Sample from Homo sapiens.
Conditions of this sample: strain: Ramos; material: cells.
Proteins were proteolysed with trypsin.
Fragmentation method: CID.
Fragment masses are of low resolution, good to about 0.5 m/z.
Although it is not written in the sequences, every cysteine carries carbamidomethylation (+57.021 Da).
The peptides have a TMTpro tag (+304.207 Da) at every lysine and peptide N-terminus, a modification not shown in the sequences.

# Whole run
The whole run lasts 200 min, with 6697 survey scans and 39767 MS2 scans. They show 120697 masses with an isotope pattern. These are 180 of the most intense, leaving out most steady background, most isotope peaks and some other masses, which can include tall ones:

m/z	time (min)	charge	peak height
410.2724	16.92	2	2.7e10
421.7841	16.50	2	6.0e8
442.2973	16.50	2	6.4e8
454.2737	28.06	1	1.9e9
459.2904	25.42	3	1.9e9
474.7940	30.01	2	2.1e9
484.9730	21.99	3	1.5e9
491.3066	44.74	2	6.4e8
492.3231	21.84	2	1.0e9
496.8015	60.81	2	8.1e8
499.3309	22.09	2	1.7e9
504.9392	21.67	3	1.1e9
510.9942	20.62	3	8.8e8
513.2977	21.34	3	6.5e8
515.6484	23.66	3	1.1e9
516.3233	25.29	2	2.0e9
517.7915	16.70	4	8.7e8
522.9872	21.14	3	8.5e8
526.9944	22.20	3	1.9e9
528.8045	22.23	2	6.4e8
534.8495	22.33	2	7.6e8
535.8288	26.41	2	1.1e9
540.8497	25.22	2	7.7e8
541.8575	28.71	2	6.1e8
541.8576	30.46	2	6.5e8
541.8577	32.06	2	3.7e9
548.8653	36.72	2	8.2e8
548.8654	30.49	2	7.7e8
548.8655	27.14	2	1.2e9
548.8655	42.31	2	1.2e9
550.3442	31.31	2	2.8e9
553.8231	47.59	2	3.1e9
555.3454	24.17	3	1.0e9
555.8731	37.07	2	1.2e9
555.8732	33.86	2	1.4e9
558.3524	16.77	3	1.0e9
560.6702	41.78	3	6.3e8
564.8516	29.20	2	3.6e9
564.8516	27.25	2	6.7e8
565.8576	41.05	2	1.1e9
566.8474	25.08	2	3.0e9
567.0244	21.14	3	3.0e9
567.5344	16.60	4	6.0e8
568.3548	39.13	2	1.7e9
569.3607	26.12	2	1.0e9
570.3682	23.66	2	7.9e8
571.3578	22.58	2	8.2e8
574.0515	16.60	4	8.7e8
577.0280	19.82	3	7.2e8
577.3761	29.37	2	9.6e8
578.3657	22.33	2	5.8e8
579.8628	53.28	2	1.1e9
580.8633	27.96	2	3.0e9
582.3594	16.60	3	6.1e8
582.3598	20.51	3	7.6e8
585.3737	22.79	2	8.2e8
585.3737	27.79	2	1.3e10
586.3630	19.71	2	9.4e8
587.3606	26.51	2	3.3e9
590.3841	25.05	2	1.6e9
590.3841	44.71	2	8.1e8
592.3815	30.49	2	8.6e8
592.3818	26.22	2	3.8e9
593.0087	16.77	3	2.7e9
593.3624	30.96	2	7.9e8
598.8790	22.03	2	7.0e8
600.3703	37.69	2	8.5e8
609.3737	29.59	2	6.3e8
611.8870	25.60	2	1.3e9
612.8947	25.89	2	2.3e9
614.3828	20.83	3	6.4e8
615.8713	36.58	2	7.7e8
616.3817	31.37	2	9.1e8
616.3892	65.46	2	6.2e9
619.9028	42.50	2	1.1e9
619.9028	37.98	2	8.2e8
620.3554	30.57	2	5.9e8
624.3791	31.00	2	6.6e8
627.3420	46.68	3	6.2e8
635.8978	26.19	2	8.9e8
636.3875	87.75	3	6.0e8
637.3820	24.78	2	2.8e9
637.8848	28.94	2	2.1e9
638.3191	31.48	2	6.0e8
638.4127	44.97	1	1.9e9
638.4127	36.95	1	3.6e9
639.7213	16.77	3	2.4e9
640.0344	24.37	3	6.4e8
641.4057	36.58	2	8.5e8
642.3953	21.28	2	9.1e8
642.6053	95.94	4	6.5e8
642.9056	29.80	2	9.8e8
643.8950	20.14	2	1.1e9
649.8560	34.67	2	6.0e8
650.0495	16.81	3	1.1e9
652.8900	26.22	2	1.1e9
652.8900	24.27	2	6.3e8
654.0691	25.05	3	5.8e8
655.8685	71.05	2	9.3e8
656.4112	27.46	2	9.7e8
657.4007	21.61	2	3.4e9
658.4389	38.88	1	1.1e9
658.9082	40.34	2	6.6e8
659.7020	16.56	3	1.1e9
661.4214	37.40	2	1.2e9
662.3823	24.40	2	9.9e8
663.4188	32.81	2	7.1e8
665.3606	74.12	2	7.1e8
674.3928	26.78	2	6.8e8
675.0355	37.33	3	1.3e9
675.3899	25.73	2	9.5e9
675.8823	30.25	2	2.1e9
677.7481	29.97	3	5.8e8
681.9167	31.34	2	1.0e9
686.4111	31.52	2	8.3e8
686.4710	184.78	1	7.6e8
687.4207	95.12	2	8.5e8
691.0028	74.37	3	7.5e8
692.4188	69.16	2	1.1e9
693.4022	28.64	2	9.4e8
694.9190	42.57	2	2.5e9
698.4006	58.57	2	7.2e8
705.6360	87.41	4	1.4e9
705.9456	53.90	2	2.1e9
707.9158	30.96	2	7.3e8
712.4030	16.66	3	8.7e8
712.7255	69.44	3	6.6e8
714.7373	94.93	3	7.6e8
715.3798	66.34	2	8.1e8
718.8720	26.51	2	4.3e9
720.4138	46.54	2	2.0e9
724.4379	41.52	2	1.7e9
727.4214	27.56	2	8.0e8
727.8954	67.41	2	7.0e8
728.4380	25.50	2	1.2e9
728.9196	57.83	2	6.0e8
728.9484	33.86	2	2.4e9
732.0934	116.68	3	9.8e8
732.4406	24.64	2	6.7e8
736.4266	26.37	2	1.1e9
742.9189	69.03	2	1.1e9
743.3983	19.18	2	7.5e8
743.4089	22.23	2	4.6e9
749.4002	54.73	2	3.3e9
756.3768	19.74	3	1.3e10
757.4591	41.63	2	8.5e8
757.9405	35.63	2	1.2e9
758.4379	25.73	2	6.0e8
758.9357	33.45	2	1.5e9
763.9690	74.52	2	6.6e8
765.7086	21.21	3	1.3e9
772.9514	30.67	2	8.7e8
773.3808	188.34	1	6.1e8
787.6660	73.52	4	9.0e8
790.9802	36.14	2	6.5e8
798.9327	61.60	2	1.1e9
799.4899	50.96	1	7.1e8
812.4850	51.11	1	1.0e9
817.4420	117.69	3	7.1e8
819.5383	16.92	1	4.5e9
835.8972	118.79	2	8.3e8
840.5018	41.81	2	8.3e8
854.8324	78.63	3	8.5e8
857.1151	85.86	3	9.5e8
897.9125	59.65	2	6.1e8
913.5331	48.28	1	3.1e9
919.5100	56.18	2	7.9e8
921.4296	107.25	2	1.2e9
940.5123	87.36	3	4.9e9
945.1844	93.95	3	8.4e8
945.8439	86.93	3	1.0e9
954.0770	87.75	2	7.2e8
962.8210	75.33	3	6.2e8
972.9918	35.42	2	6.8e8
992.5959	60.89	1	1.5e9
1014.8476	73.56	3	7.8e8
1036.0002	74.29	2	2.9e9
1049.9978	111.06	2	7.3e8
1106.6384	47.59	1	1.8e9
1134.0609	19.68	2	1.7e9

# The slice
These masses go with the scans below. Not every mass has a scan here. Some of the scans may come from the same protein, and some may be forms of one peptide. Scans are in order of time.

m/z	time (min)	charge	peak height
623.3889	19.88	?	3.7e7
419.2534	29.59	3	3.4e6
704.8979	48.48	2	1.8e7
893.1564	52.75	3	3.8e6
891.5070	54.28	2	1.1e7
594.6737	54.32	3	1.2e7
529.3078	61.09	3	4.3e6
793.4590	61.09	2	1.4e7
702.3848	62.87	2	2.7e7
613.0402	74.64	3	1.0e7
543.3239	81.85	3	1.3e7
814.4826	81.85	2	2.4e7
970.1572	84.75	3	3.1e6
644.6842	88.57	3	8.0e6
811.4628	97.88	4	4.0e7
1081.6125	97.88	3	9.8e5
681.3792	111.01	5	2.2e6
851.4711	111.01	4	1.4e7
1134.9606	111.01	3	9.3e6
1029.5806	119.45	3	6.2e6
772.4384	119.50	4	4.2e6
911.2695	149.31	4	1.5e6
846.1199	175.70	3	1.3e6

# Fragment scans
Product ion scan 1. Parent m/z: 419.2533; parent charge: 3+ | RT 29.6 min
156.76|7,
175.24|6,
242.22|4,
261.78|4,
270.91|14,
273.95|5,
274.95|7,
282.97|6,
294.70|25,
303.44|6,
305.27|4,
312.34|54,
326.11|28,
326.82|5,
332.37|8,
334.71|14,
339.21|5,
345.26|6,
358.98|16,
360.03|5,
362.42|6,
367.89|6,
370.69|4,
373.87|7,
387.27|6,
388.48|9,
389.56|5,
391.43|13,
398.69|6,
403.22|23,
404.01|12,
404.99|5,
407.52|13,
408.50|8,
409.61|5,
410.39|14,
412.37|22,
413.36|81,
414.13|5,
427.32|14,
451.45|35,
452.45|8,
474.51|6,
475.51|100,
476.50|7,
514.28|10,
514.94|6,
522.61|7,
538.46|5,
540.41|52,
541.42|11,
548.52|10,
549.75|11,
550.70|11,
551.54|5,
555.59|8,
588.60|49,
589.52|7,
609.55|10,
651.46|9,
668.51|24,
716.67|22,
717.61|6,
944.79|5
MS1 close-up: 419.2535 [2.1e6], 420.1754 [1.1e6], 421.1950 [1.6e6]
Identified fragments:
175.24 y1 +R
312.34 y2 +H
156.76 y2++
427.32 y3 +D
540.41 y4 +L
270.91 y4++
668.51 y5 +Q
334.71 y5++
391.43 y6++ +L
362.42 b1 +G
475.51 b2 +L
588.60 b3 +L
716.67 b4 +Q
358.98 b4++
944.79 b6 +LD
410.39 y3-NH3
651.46 y5-NH3
413.36 precursor-H2O+++
476.50 b2 iso1
589.52 b3 iso1
717.61 b4 iso1
Best candidate: GLLQLDHR
Probability: 99%
Protein: Radical S-adenosyl methionine domain-containing protein 1, mitochondrial (RSAD1, Q9HA92)

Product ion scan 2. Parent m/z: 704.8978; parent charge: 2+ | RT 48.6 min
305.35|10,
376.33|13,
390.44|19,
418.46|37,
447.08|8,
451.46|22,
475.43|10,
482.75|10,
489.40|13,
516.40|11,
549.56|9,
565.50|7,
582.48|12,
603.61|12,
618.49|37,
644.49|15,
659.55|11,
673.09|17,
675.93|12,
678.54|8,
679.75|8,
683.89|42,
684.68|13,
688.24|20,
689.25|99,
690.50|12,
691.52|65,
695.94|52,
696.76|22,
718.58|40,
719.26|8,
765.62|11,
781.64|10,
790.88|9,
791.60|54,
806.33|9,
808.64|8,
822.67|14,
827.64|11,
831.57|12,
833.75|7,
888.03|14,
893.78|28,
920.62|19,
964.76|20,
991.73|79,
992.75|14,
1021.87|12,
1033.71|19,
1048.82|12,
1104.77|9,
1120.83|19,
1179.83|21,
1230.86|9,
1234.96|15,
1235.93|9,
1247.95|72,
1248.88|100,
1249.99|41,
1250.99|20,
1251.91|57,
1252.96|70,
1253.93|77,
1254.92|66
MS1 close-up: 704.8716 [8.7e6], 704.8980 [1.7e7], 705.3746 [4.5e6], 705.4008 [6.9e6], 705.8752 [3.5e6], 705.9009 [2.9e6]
Identified fragments:
516.40 y5
644.49 y7 +GA
791.60 y8 +F
920.62 y9 +E
991.73 y10 +A
418.46 b1 +L
489.40 b2 +A
618.49 b3 +E
765.62 b4 +F
822.67 b5 +G
893.78 b6 +A
964.76 b7 +A
1021.87 b8 +G
1120.83 b9 +V
1234.96 b10 +N
390.44 a1
695.94 precursor-H2O++
992.75 y10 iso1
1235.93 b10 iso1
Best candidate: LAEFGAAGVNR
Probability: 99%
Protein: Radical S-adenosyl methionine domain-containing protein 1, mitochondrial (RSAD1, Q9HA92)

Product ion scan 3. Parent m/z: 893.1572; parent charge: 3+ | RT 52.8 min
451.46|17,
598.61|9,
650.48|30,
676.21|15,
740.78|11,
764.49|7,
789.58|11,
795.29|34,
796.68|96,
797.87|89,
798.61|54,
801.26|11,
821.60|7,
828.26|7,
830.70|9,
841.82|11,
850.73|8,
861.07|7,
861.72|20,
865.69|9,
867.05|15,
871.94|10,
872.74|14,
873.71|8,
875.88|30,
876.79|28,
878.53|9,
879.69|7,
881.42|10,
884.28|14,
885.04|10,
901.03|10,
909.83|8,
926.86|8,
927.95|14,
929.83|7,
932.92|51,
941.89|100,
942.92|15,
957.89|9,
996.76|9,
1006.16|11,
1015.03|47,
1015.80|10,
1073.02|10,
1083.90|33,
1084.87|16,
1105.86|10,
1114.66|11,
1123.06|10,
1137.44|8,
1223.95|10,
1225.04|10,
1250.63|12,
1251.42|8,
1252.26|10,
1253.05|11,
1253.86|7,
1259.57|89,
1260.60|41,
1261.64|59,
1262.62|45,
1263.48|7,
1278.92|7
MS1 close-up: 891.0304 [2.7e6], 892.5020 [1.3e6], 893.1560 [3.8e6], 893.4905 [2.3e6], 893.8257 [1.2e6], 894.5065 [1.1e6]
Identified fragments:
451.46 y1 +K
598.61 y2 +F
796.68 y4 +PT
909.83 y5 +L
996.76 y6 +S
1083.90 y7 +S
957.89 y12++
1015.03 y13++ +N
650.48 b3 +TED
764.49 b4 +N
821.60 b5 +G
676.21 b7++ +PK
740.78 b8++ +E
841.82 b10++ +DS
941.89 b12++ +SL
1084.87 y7 iso1
Best candidate: TEDNGPKEDSSLPTFK
Probability: 99%
Protein: Fidgetin-like protein 1 (FIGNL1, Q6PIW4)

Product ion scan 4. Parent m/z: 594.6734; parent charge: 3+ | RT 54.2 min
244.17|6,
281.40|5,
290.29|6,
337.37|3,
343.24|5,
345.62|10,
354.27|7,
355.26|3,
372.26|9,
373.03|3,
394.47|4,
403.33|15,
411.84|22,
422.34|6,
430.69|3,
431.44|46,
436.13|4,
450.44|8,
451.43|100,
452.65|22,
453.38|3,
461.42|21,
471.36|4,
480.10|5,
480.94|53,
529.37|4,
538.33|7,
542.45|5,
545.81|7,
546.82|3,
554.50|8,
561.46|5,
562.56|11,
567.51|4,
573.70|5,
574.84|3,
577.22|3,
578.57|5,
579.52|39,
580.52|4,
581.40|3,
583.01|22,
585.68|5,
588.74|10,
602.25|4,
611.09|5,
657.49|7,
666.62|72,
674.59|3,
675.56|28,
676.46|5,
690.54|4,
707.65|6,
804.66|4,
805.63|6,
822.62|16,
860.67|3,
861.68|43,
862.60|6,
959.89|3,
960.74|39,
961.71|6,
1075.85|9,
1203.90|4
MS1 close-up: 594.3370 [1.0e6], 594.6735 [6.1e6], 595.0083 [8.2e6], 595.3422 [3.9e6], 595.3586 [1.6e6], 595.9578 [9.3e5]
Identified fragments:
451.43 y1 +K
579.52 y2 +Q
707.65 y3 +Q
822.62 y4 +D
411.84 y4++
461.42 y5++ +V
554.50 y6++ +W
611.09 y7++ +L
675.56 b3 +EQL
861.68 b4 +W
431.44 b4++
960.74 b5 +V
480.94 b5++
1075.85 b6 +D
666.62 b8++ +QQ
690.54 y3-NH3
804.66 y4-H2O
805.63 y4-NH3
562.56 b2 or y2-NH3
588.74 precursor-H2O+++
580.52 y2 iso1
676.46 b3 iso1
862.60 b4 iso1
961.71 b5 iso1
Best candidate: EQLWVDQQK
Probability: 99%
Protein: Fidgetin-like protein 1 (FIGNL1, Q6PIW4)

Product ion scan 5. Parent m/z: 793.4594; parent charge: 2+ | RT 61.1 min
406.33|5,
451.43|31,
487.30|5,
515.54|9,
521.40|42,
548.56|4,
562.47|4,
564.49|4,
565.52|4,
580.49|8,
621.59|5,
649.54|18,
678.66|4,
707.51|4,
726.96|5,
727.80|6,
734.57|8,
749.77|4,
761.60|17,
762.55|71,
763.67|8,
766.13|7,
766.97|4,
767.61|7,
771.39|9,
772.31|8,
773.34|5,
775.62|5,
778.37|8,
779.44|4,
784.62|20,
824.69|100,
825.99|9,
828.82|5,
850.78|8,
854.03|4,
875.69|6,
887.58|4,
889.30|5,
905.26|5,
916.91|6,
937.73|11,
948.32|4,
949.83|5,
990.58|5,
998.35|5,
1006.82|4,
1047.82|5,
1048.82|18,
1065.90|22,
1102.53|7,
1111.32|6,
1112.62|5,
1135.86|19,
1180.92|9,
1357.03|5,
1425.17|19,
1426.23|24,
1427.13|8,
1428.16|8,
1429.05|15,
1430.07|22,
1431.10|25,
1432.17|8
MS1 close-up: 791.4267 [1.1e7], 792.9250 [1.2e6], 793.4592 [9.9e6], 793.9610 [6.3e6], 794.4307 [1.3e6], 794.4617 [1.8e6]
Identified fragments:
451.43 y1 +K
580.49 y2 +E
824.69 y4 +PF
937.73 y5 +L
1065.90 y6 +Q
1180.92 y7 +D
406.33 b1 +T
521.40 b2 +D
649.54 b3 +Q
762.55 b4 +L
1006.82 b6 +PF
1135.86 b7 +E
562.47 y2-H2O
1047.82 y6-H2O
1048.82 y6-NH3
621.59 a3
734.57 a4
784.62 precursor-H2O++
763.67 b4 iso1
Best candidate: TDQLPFEK
Probability: 99%
Protein: Dual specificity protein phosphatase 12 (DUSP12, Q9UNI6)

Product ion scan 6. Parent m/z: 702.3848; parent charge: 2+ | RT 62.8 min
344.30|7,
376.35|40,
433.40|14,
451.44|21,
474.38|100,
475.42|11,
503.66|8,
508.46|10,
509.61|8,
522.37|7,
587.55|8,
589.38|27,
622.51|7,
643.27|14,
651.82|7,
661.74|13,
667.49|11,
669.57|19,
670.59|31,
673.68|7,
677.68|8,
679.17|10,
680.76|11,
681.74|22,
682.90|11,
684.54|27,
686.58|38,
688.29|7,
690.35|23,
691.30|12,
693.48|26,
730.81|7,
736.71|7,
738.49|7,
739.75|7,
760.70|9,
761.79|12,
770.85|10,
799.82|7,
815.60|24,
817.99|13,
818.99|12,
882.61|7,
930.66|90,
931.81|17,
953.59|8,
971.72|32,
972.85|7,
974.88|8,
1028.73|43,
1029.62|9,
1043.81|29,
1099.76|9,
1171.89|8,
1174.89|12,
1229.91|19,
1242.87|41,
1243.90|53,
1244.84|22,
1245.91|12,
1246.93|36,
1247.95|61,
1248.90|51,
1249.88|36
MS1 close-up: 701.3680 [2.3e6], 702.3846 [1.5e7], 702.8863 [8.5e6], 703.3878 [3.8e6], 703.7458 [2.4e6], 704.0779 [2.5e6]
Identified fragments:
474.38 y3 +LWR
589.38 y4 +D
971.72 y8
1028.73 y9 +G
376.35 b1 +A
433.40 b2 +G
587.55 b4 +PG
686.58 b5 +V
815.60 b6 +E
930.66 b7 +D
1043.81 b8 +L
1229.91 b9 +W
344.30 y2-NH3
953.59 y8-H2O
693.48 precursor-H2O++
475.42 y3 iso1
931.81 b7 iso1
972.85 y8 iso1
1029.62 y9 iso1
Best candidate: AGPGVEDLWR
Probability: 99%
Protein: Dual specificity protein phosphatase 12 (DUSP12, Q9UNI6)

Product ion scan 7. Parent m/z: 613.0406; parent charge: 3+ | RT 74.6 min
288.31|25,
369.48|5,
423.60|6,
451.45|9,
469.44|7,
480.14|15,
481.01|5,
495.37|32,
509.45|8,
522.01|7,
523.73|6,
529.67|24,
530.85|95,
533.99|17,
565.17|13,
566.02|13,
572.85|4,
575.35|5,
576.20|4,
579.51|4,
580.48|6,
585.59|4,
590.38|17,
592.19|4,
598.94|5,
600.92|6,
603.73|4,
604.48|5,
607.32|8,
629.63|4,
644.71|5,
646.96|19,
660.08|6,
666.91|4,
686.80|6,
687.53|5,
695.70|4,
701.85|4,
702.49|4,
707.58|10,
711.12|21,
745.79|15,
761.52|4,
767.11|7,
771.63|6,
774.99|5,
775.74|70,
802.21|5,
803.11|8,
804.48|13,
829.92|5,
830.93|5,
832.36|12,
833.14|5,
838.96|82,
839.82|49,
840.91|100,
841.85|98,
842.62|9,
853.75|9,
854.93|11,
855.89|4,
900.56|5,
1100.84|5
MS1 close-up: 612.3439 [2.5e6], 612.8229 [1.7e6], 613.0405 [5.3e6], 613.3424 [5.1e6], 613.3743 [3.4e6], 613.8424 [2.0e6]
Identified fragments:
288.31 y2 +LR
771.63 y6
900.56 y7 +E
533.99 b4++
590.38 b5++ +L
646.96 b6++ +L
711.12 b7++ +Q
775.74 b8++ +E
832.36 b9++ +L
Best candidate: KAEELLQELR
Probability: 99%
Protein: Liprin-beta-2 (PPFIBP2, Q8ND30)

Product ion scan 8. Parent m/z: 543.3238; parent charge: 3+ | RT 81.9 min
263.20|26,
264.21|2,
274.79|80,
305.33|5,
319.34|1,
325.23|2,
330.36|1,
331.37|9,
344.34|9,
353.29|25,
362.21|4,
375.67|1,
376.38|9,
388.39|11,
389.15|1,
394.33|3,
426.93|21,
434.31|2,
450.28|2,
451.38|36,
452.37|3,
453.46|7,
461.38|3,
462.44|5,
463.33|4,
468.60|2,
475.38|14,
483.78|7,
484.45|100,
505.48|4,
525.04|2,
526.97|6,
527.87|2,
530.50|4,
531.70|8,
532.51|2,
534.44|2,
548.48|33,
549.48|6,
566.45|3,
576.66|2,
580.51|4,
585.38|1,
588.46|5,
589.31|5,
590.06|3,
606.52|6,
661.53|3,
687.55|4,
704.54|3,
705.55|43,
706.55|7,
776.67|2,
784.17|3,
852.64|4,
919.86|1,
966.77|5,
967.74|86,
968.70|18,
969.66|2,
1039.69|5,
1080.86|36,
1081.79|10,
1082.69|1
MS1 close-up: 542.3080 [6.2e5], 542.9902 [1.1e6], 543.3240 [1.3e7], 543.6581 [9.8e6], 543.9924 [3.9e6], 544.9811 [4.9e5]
Identified fragments:
451.38 y1 +K
548.48 y2 +P
274.79 y2++
661.53 y3 +L
331.37 y3++
776.67 y4 +D
462.44 y5++ +F
505.48 b2 +EA
606.52 b3 +T
705.55 b4 +V
353.29 b4++
852.64 b5 +F
426.93 b5++
967.74 b6 +D
484.45 b6++
1080.86 b7 +L
530.50 y2-H2O
588.46 b3-H2O
687.55 b4-H2O
344.34 b4-H2O++
475.38 b6-H2O++
452.37 y1 iso1
549.48 y2 iso1
706.55 b4 iso1
968.70 b6 iso1
1081.79 b7 iso1
Best candidate: EATVFDLPK
Probability: 99%
Protein: Fidgetin-like protein 1 (FIGNL1, Q6PIW4)

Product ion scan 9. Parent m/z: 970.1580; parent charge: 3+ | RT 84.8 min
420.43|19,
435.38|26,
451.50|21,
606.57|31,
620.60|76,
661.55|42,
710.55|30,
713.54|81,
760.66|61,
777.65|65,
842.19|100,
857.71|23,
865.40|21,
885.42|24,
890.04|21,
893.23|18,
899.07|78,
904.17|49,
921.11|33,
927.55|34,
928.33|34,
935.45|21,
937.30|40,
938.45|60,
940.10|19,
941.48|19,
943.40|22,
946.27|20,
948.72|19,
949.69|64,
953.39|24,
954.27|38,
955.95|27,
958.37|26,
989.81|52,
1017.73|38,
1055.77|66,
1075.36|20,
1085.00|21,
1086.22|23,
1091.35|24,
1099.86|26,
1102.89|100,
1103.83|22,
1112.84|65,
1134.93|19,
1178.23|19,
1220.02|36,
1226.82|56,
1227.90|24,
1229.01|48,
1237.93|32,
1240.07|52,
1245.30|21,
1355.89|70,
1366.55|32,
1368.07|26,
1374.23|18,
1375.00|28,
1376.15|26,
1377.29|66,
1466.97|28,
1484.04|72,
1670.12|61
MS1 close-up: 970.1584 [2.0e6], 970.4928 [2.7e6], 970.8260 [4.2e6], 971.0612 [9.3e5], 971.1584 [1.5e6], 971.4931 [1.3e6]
Identified fragments:
435.38 y3 +PYR
710.55 y6 +SST
857.71 y7 +F
1055.77 y9 +PT
1112.84 y10 +G
1226.82 y11 +N
1355.89 y12 +E
1484.04 y13 +Q
1670.12 y14 +W
904.17 y15++ +H
1075.36 y18++ +TQL
1245.30 y21++ +QLV
420.43 b1 +D
661.55 b3 +QL
760.66 b4 +V
989.81 b6 +TQ
1102.89 b7 +L
1240.07 b8 +H
620.60 b8++
713.54 b9++ +W
777.65 b10++ +Q
842.19 b11++ +E
899.07 b12++ +N
927.55 b13++ +G
1237.93 b19++
1368.07 b21++ +PY
1017.73 b15-H2O++
1091.35 b16-H2O++
1134.93 b17-H2O++
1178.23 b18-H2O++
1229.01 b19-H2O++
1103.83 b7 iso1
1227.90 y11 iso1
Best candidate: DQLVTQLHWQENGPTFSSTPYR
Probability: 99%
Protein: Guanine nucleotide-exchange factor SEC12 (PREB, Q9HCU5)

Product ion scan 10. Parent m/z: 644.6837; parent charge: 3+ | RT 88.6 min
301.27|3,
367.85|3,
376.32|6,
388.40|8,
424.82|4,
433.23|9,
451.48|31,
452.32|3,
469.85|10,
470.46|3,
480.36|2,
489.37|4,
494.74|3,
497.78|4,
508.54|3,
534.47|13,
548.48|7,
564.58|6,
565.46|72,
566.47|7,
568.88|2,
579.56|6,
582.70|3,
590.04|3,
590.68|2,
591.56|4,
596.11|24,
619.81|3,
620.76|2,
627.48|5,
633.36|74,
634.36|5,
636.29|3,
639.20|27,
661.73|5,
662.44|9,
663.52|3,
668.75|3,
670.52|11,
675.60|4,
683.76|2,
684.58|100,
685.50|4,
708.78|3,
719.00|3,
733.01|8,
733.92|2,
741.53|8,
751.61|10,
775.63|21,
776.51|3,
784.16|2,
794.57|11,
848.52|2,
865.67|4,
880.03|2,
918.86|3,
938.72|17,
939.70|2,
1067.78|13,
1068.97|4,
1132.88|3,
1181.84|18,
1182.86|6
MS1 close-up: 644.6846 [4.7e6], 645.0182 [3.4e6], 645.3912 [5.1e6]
Identified fragments:
451.48 y1 +K
565.46 y2 +N
751.61 y3 +W
865.67 y4 +N
579.56 y6++ +YE
662.44 b3 +DLE
775.63 b4 +L
938.72 b5 +Y
469.85 b5++
1067.78 b6 +E
534.47 b6++
1181.84 b7 +N
591.56 b7++
684.58 b8++ +W
741.53 b9++ +N
548.48 y2-NH3
452.32 y1 iso1
566.47 y2 iso1
663.52 b3 iso1
776.51 b4 iso1
939.70 b5 iso1
1068.97 b6 iso1
1182.86 b7 iso1
Best candidate: DLELYENWNK
Probability: 99%
Protein: Fidgetin-like protein 1 (FIGNL1, Q6PIW4)

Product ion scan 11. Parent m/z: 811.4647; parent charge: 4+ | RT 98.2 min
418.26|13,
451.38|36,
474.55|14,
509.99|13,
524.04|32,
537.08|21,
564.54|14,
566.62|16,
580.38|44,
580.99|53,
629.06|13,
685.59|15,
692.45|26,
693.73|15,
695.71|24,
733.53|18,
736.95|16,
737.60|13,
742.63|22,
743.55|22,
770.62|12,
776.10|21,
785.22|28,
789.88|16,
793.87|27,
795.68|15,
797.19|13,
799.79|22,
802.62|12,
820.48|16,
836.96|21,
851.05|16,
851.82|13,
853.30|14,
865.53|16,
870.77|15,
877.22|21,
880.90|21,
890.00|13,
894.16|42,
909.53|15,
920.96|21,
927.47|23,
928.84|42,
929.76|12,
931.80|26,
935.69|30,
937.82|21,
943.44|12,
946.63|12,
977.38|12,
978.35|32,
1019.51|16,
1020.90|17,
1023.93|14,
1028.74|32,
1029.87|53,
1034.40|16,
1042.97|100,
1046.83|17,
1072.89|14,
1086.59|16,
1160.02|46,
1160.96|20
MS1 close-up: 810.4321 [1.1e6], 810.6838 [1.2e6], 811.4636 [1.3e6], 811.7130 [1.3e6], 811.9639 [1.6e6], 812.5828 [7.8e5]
Identified fragments:
451.38 y1 +K
564.54 y2 +L
692.45 y3 +Q
935.69 y5 +QD
537.08 y6++ +H
693.73 y9++ +VTL
793.87 y11++ +LS
880.90 y13++ +SS
937.82 y14++ +N
1042.97 y16++ +PI
474.55 b5++
1046.83 b6 +V
524.04 b6++
580.38 b7++ +L
629.06 b8++ +P
685.59 b9++ +I
742.63 b10++ +N
1029.87 b16++
894.16 b21+++
1028.74 b6-H2O
Best candidate: RDEELVLPINSSLSVTLHQDQLK
Probability: 95%
Protein: Diphosphomevalonate decarboxylase (MVD, P53602)

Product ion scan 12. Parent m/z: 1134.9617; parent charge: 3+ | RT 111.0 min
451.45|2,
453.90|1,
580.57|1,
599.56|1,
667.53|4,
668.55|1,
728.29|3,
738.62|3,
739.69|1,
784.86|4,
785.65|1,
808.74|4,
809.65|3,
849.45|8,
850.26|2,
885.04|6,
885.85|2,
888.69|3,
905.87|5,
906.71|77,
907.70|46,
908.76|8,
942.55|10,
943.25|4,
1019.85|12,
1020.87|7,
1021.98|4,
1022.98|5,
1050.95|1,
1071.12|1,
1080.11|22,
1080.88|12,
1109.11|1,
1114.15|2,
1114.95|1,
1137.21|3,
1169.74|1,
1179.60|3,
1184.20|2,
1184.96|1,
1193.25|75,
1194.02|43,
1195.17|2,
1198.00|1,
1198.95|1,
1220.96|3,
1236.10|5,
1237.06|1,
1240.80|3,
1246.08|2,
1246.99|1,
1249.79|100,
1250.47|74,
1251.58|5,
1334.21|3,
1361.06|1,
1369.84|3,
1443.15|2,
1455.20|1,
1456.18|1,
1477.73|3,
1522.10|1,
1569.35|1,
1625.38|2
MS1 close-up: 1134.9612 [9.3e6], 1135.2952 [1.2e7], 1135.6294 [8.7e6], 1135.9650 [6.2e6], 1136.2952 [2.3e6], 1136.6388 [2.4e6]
Identified fragments:
451.45 y1 +K
667.53 y3 +SE
738.62 y4 +A
906.71 y6 +PA
1019.85 y7 +I
808.74 b2 +AK
905.87 b3 +P
728.29 b8++
784.86 b9++ +L
849.45 b10++ +E
668.55 y3 iso1
739.69 y4 iso1
907.70 y6 iso1
1020.87 y7 iso1
Best candidate: AKPYEGSILEADCDILIPAASEK
Probability: 99%
Protein: Glutamate dehydrogenase 1, mitochondrial (GLUD1, P00367)

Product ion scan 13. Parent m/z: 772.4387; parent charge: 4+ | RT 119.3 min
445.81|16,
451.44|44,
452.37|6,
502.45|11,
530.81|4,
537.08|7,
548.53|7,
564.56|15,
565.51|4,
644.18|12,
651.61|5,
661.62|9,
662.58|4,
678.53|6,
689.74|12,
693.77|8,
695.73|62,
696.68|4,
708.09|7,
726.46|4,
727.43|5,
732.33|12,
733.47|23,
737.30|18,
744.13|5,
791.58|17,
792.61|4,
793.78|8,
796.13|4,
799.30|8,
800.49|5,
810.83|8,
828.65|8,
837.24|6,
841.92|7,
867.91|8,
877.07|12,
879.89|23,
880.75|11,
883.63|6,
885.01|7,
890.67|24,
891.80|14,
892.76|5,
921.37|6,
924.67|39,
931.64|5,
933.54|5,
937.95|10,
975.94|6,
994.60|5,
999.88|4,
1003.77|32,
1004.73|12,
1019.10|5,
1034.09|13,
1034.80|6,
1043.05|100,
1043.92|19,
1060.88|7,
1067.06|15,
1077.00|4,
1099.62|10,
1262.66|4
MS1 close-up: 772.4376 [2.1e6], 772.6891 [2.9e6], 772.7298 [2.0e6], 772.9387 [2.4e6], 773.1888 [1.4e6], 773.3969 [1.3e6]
Against scan 11, this peptide measures about 156.10 Da lighter. Shared peaks include that scan's y1, y2, y6++, y9++, y11++, y14++ and y16++. Moved by the same mass, divided by the ion's charge: that scan's b6 to 890.67 (b5 here), b7++ to 502.45 (b6++ here).
Identified fragments:
451.44 y1 +K
564.56 y2 +L
537.08 y6++
644.18 y8++ +TL
693.77 y9++ +V
737.30 y10++ +S
793.78 y11++ +L
837.24 y12++ +S
937.95 y14++ +NS
1043.05 y16++ +PI
695.73 y16+++
1099.62 y17++ +L
733.47 y17+++
678.53 b3 +DEE
791.58 b4 +L
890.67 b5 +V
1003.77 b6 +L
502.45 b6++
452.37 y1 iso1
565.51 y2 iso1
792.61 b4 iso1
891.80 b5 iso1
1004.73 b6 iso1
Best candidate: DEELVLPINSSLSVTLHQDQLK
Probability: 99%
Protein: Diphosphomevalonate decarboxylase (MVD, P53602)

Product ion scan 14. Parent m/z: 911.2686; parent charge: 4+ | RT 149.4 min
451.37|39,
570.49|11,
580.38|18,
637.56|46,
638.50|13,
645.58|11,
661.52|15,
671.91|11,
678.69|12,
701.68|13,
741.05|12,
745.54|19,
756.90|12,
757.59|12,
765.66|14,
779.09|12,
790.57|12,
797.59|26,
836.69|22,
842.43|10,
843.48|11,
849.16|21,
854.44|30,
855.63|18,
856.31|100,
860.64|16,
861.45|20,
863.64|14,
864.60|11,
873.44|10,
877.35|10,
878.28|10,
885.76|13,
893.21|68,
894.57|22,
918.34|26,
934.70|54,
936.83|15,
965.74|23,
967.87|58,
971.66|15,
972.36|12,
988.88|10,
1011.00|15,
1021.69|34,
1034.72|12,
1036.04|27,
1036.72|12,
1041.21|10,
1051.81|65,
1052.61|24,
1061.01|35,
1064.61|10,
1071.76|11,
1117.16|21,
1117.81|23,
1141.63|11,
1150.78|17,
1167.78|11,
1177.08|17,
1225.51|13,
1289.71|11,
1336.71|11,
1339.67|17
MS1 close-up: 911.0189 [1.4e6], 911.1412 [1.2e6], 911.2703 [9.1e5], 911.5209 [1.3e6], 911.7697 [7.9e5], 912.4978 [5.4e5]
Identified fragments:
451.37 y1 +K
580.38 y2 +E
637.56 y3 +G
765.66 y4 +Q
836.69 y5 +A
965.74 y6 +E
1064.61 y7 +V
741.05 b8++
797.59 b9++ +I
918.34 b11++ +LQ
967.87 b12++ +V
1061.01 b14++ +SV
1167.78 b16++ +LT
1225.51 b17++ +D
1051.81 b14-H2O++
854.44 b10++ or y13++
1289.71 b18++ or y9-H2O
638.50 y3 iso1
Best candidate: LEGDKESLILQVSVLTDQVEAQGEK via the M+1 peak
Probability: 95%
Protein: Liprin-beta-2 (PPFIBP2, Q8ND30)

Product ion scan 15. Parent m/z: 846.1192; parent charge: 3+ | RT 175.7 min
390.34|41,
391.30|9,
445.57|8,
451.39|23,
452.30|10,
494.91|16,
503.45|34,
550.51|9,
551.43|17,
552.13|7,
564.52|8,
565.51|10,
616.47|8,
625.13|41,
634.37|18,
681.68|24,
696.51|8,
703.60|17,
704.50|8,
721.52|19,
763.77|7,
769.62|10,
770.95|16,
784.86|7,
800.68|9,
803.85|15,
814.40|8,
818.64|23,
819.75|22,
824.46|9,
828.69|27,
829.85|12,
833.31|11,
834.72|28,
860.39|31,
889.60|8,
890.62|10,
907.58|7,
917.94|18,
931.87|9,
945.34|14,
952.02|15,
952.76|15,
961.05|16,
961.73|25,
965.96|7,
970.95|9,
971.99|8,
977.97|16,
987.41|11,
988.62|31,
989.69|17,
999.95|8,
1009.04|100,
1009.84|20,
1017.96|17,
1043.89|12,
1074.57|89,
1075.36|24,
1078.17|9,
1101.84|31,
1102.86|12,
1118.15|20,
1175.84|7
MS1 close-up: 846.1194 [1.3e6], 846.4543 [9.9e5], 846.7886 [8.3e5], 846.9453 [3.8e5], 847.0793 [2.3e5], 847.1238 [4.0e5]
Identified fragments:
390.34 y3 +SQR
503.45 y4 +L
616.47 y5 +L
703.60 y6 +S
818.64 y7 +D
1175.84 y10 +DEI
721.52 b3 +CQQ
889.60 b5 +PA
445.57 b5++
988.62 b6 +V
1101.84 b7 +I
625.13 b8++ +F
681.68 b9++ +I
803.85 b11++ +DE
917.94 b13++ +ID
961.05 b14++ +S
1017.96 b15++ +L
1074.57 b16++ +L
565.51 a2
860.39 y15++ or b12++
391.30 y3 iso1
989.69 b6 iso1
1102.86 b7 iso1
Best candidate: CQQPAVIFIDEIDSLLSQR
Probability: 99%
Protein: Fidgetin-like protein 1 (FIGNL1, Q6PIW4)

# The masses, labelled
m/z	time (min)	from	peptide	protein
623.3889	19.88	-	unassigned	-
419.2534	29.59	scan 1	GLLQLDHR	RSAD1
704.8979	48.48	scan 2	LAEFGAAGVNR	RSAD1
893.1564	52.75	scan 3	TEDNGPKEDSSLPTFK	FIGNL1
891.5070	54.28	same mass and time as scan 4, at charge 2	EQLWVDQQK	FIGNL1
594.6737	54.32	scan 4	EQLWVDQQK	FIGNL1
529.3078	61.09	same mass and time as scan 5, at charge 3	TDQLPFEK	DUSP12
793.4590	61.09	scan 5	TDQLPFEK	DUSP12
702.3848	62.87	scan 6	AGPGVEDLWR	DUSP12
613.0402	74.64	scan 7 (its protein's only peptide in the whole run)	KAEELLQELR	PPFIBP2 (rests on one peptide)
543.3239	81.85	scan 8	EATVFDLPK	FIGNL1
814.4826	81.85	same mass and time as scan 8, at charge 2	EATVFDLPK	FIGNL1
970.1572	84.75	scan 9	DQLVTQLHWQENGPTFSSTPYR	PREB
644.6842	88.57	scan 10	DLELYENWNK	FIGNL1
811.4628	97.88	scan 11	RDEELVLPINSSLSVTLHQDQLK	MVD
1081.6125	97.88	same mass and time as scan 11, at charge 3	RDEELVLPINSSLSVTLHQDQLK	MVD
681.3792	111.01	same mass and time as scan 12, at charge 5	AKPYEGSILEADCDILIPAASEK	GLUD1
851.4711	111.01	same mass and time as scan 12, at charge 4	AKPYEGSILEADCDILIPAASEK	GLUD1
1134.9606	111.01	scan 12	AKPYEGSILEADCDILIPAASEK	GLUD1
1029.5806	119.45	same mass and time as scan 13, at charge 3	DEELVLPINSSLSVTLHQDQLK	MVD
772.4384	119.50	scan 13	DEELVLPINSSLSVTLHQDQLK	MVD
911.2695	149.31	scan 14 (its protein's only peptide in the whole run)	LEGDKESLILQVSVLTDQVEAQGEK via the M+1 peak	PPFIBP2 (rests on one peptide)
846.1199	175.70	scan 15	CQQPAVIFIDEIDSLLSQR	FIGNL1

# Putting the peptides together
- Scans 1 and 2: 2 peptides of Radical S-adenosyl methionine domain-containing protein 1, mitochondrial (RSAD1, Q9HA92). These scans cover residues 142-152 and 397-404 of its 442 residues.
- Scans 3, 4, 8, 10 and 15: 5 peptides of Fidgetin-like protein 1 (FIGNL1, Q6PIW4). These scans cover residues 142-150, 281-296, 300-308, 491-509 and 659-668 of its 674 residues.
- Scans 5 and 6: 2 peptides of Dual specificity protein phosphatase 12 (DUSP12, Q9UNI6). These scans cover residues 68-77 and 133-140 of its 340 residues.
- Scans 7 and 14: 2 peptides of Liprin-beta-2 (PPFIBP2, Q8ND30). These scans cover residues 114-138 and 204-213 of its 876 residues.
- Scans 11 and 13: 2 peptides of Diphosphomevalonate decarboxylase (MVD, P53602). These scans cover residues 27-49 of its 400 residues.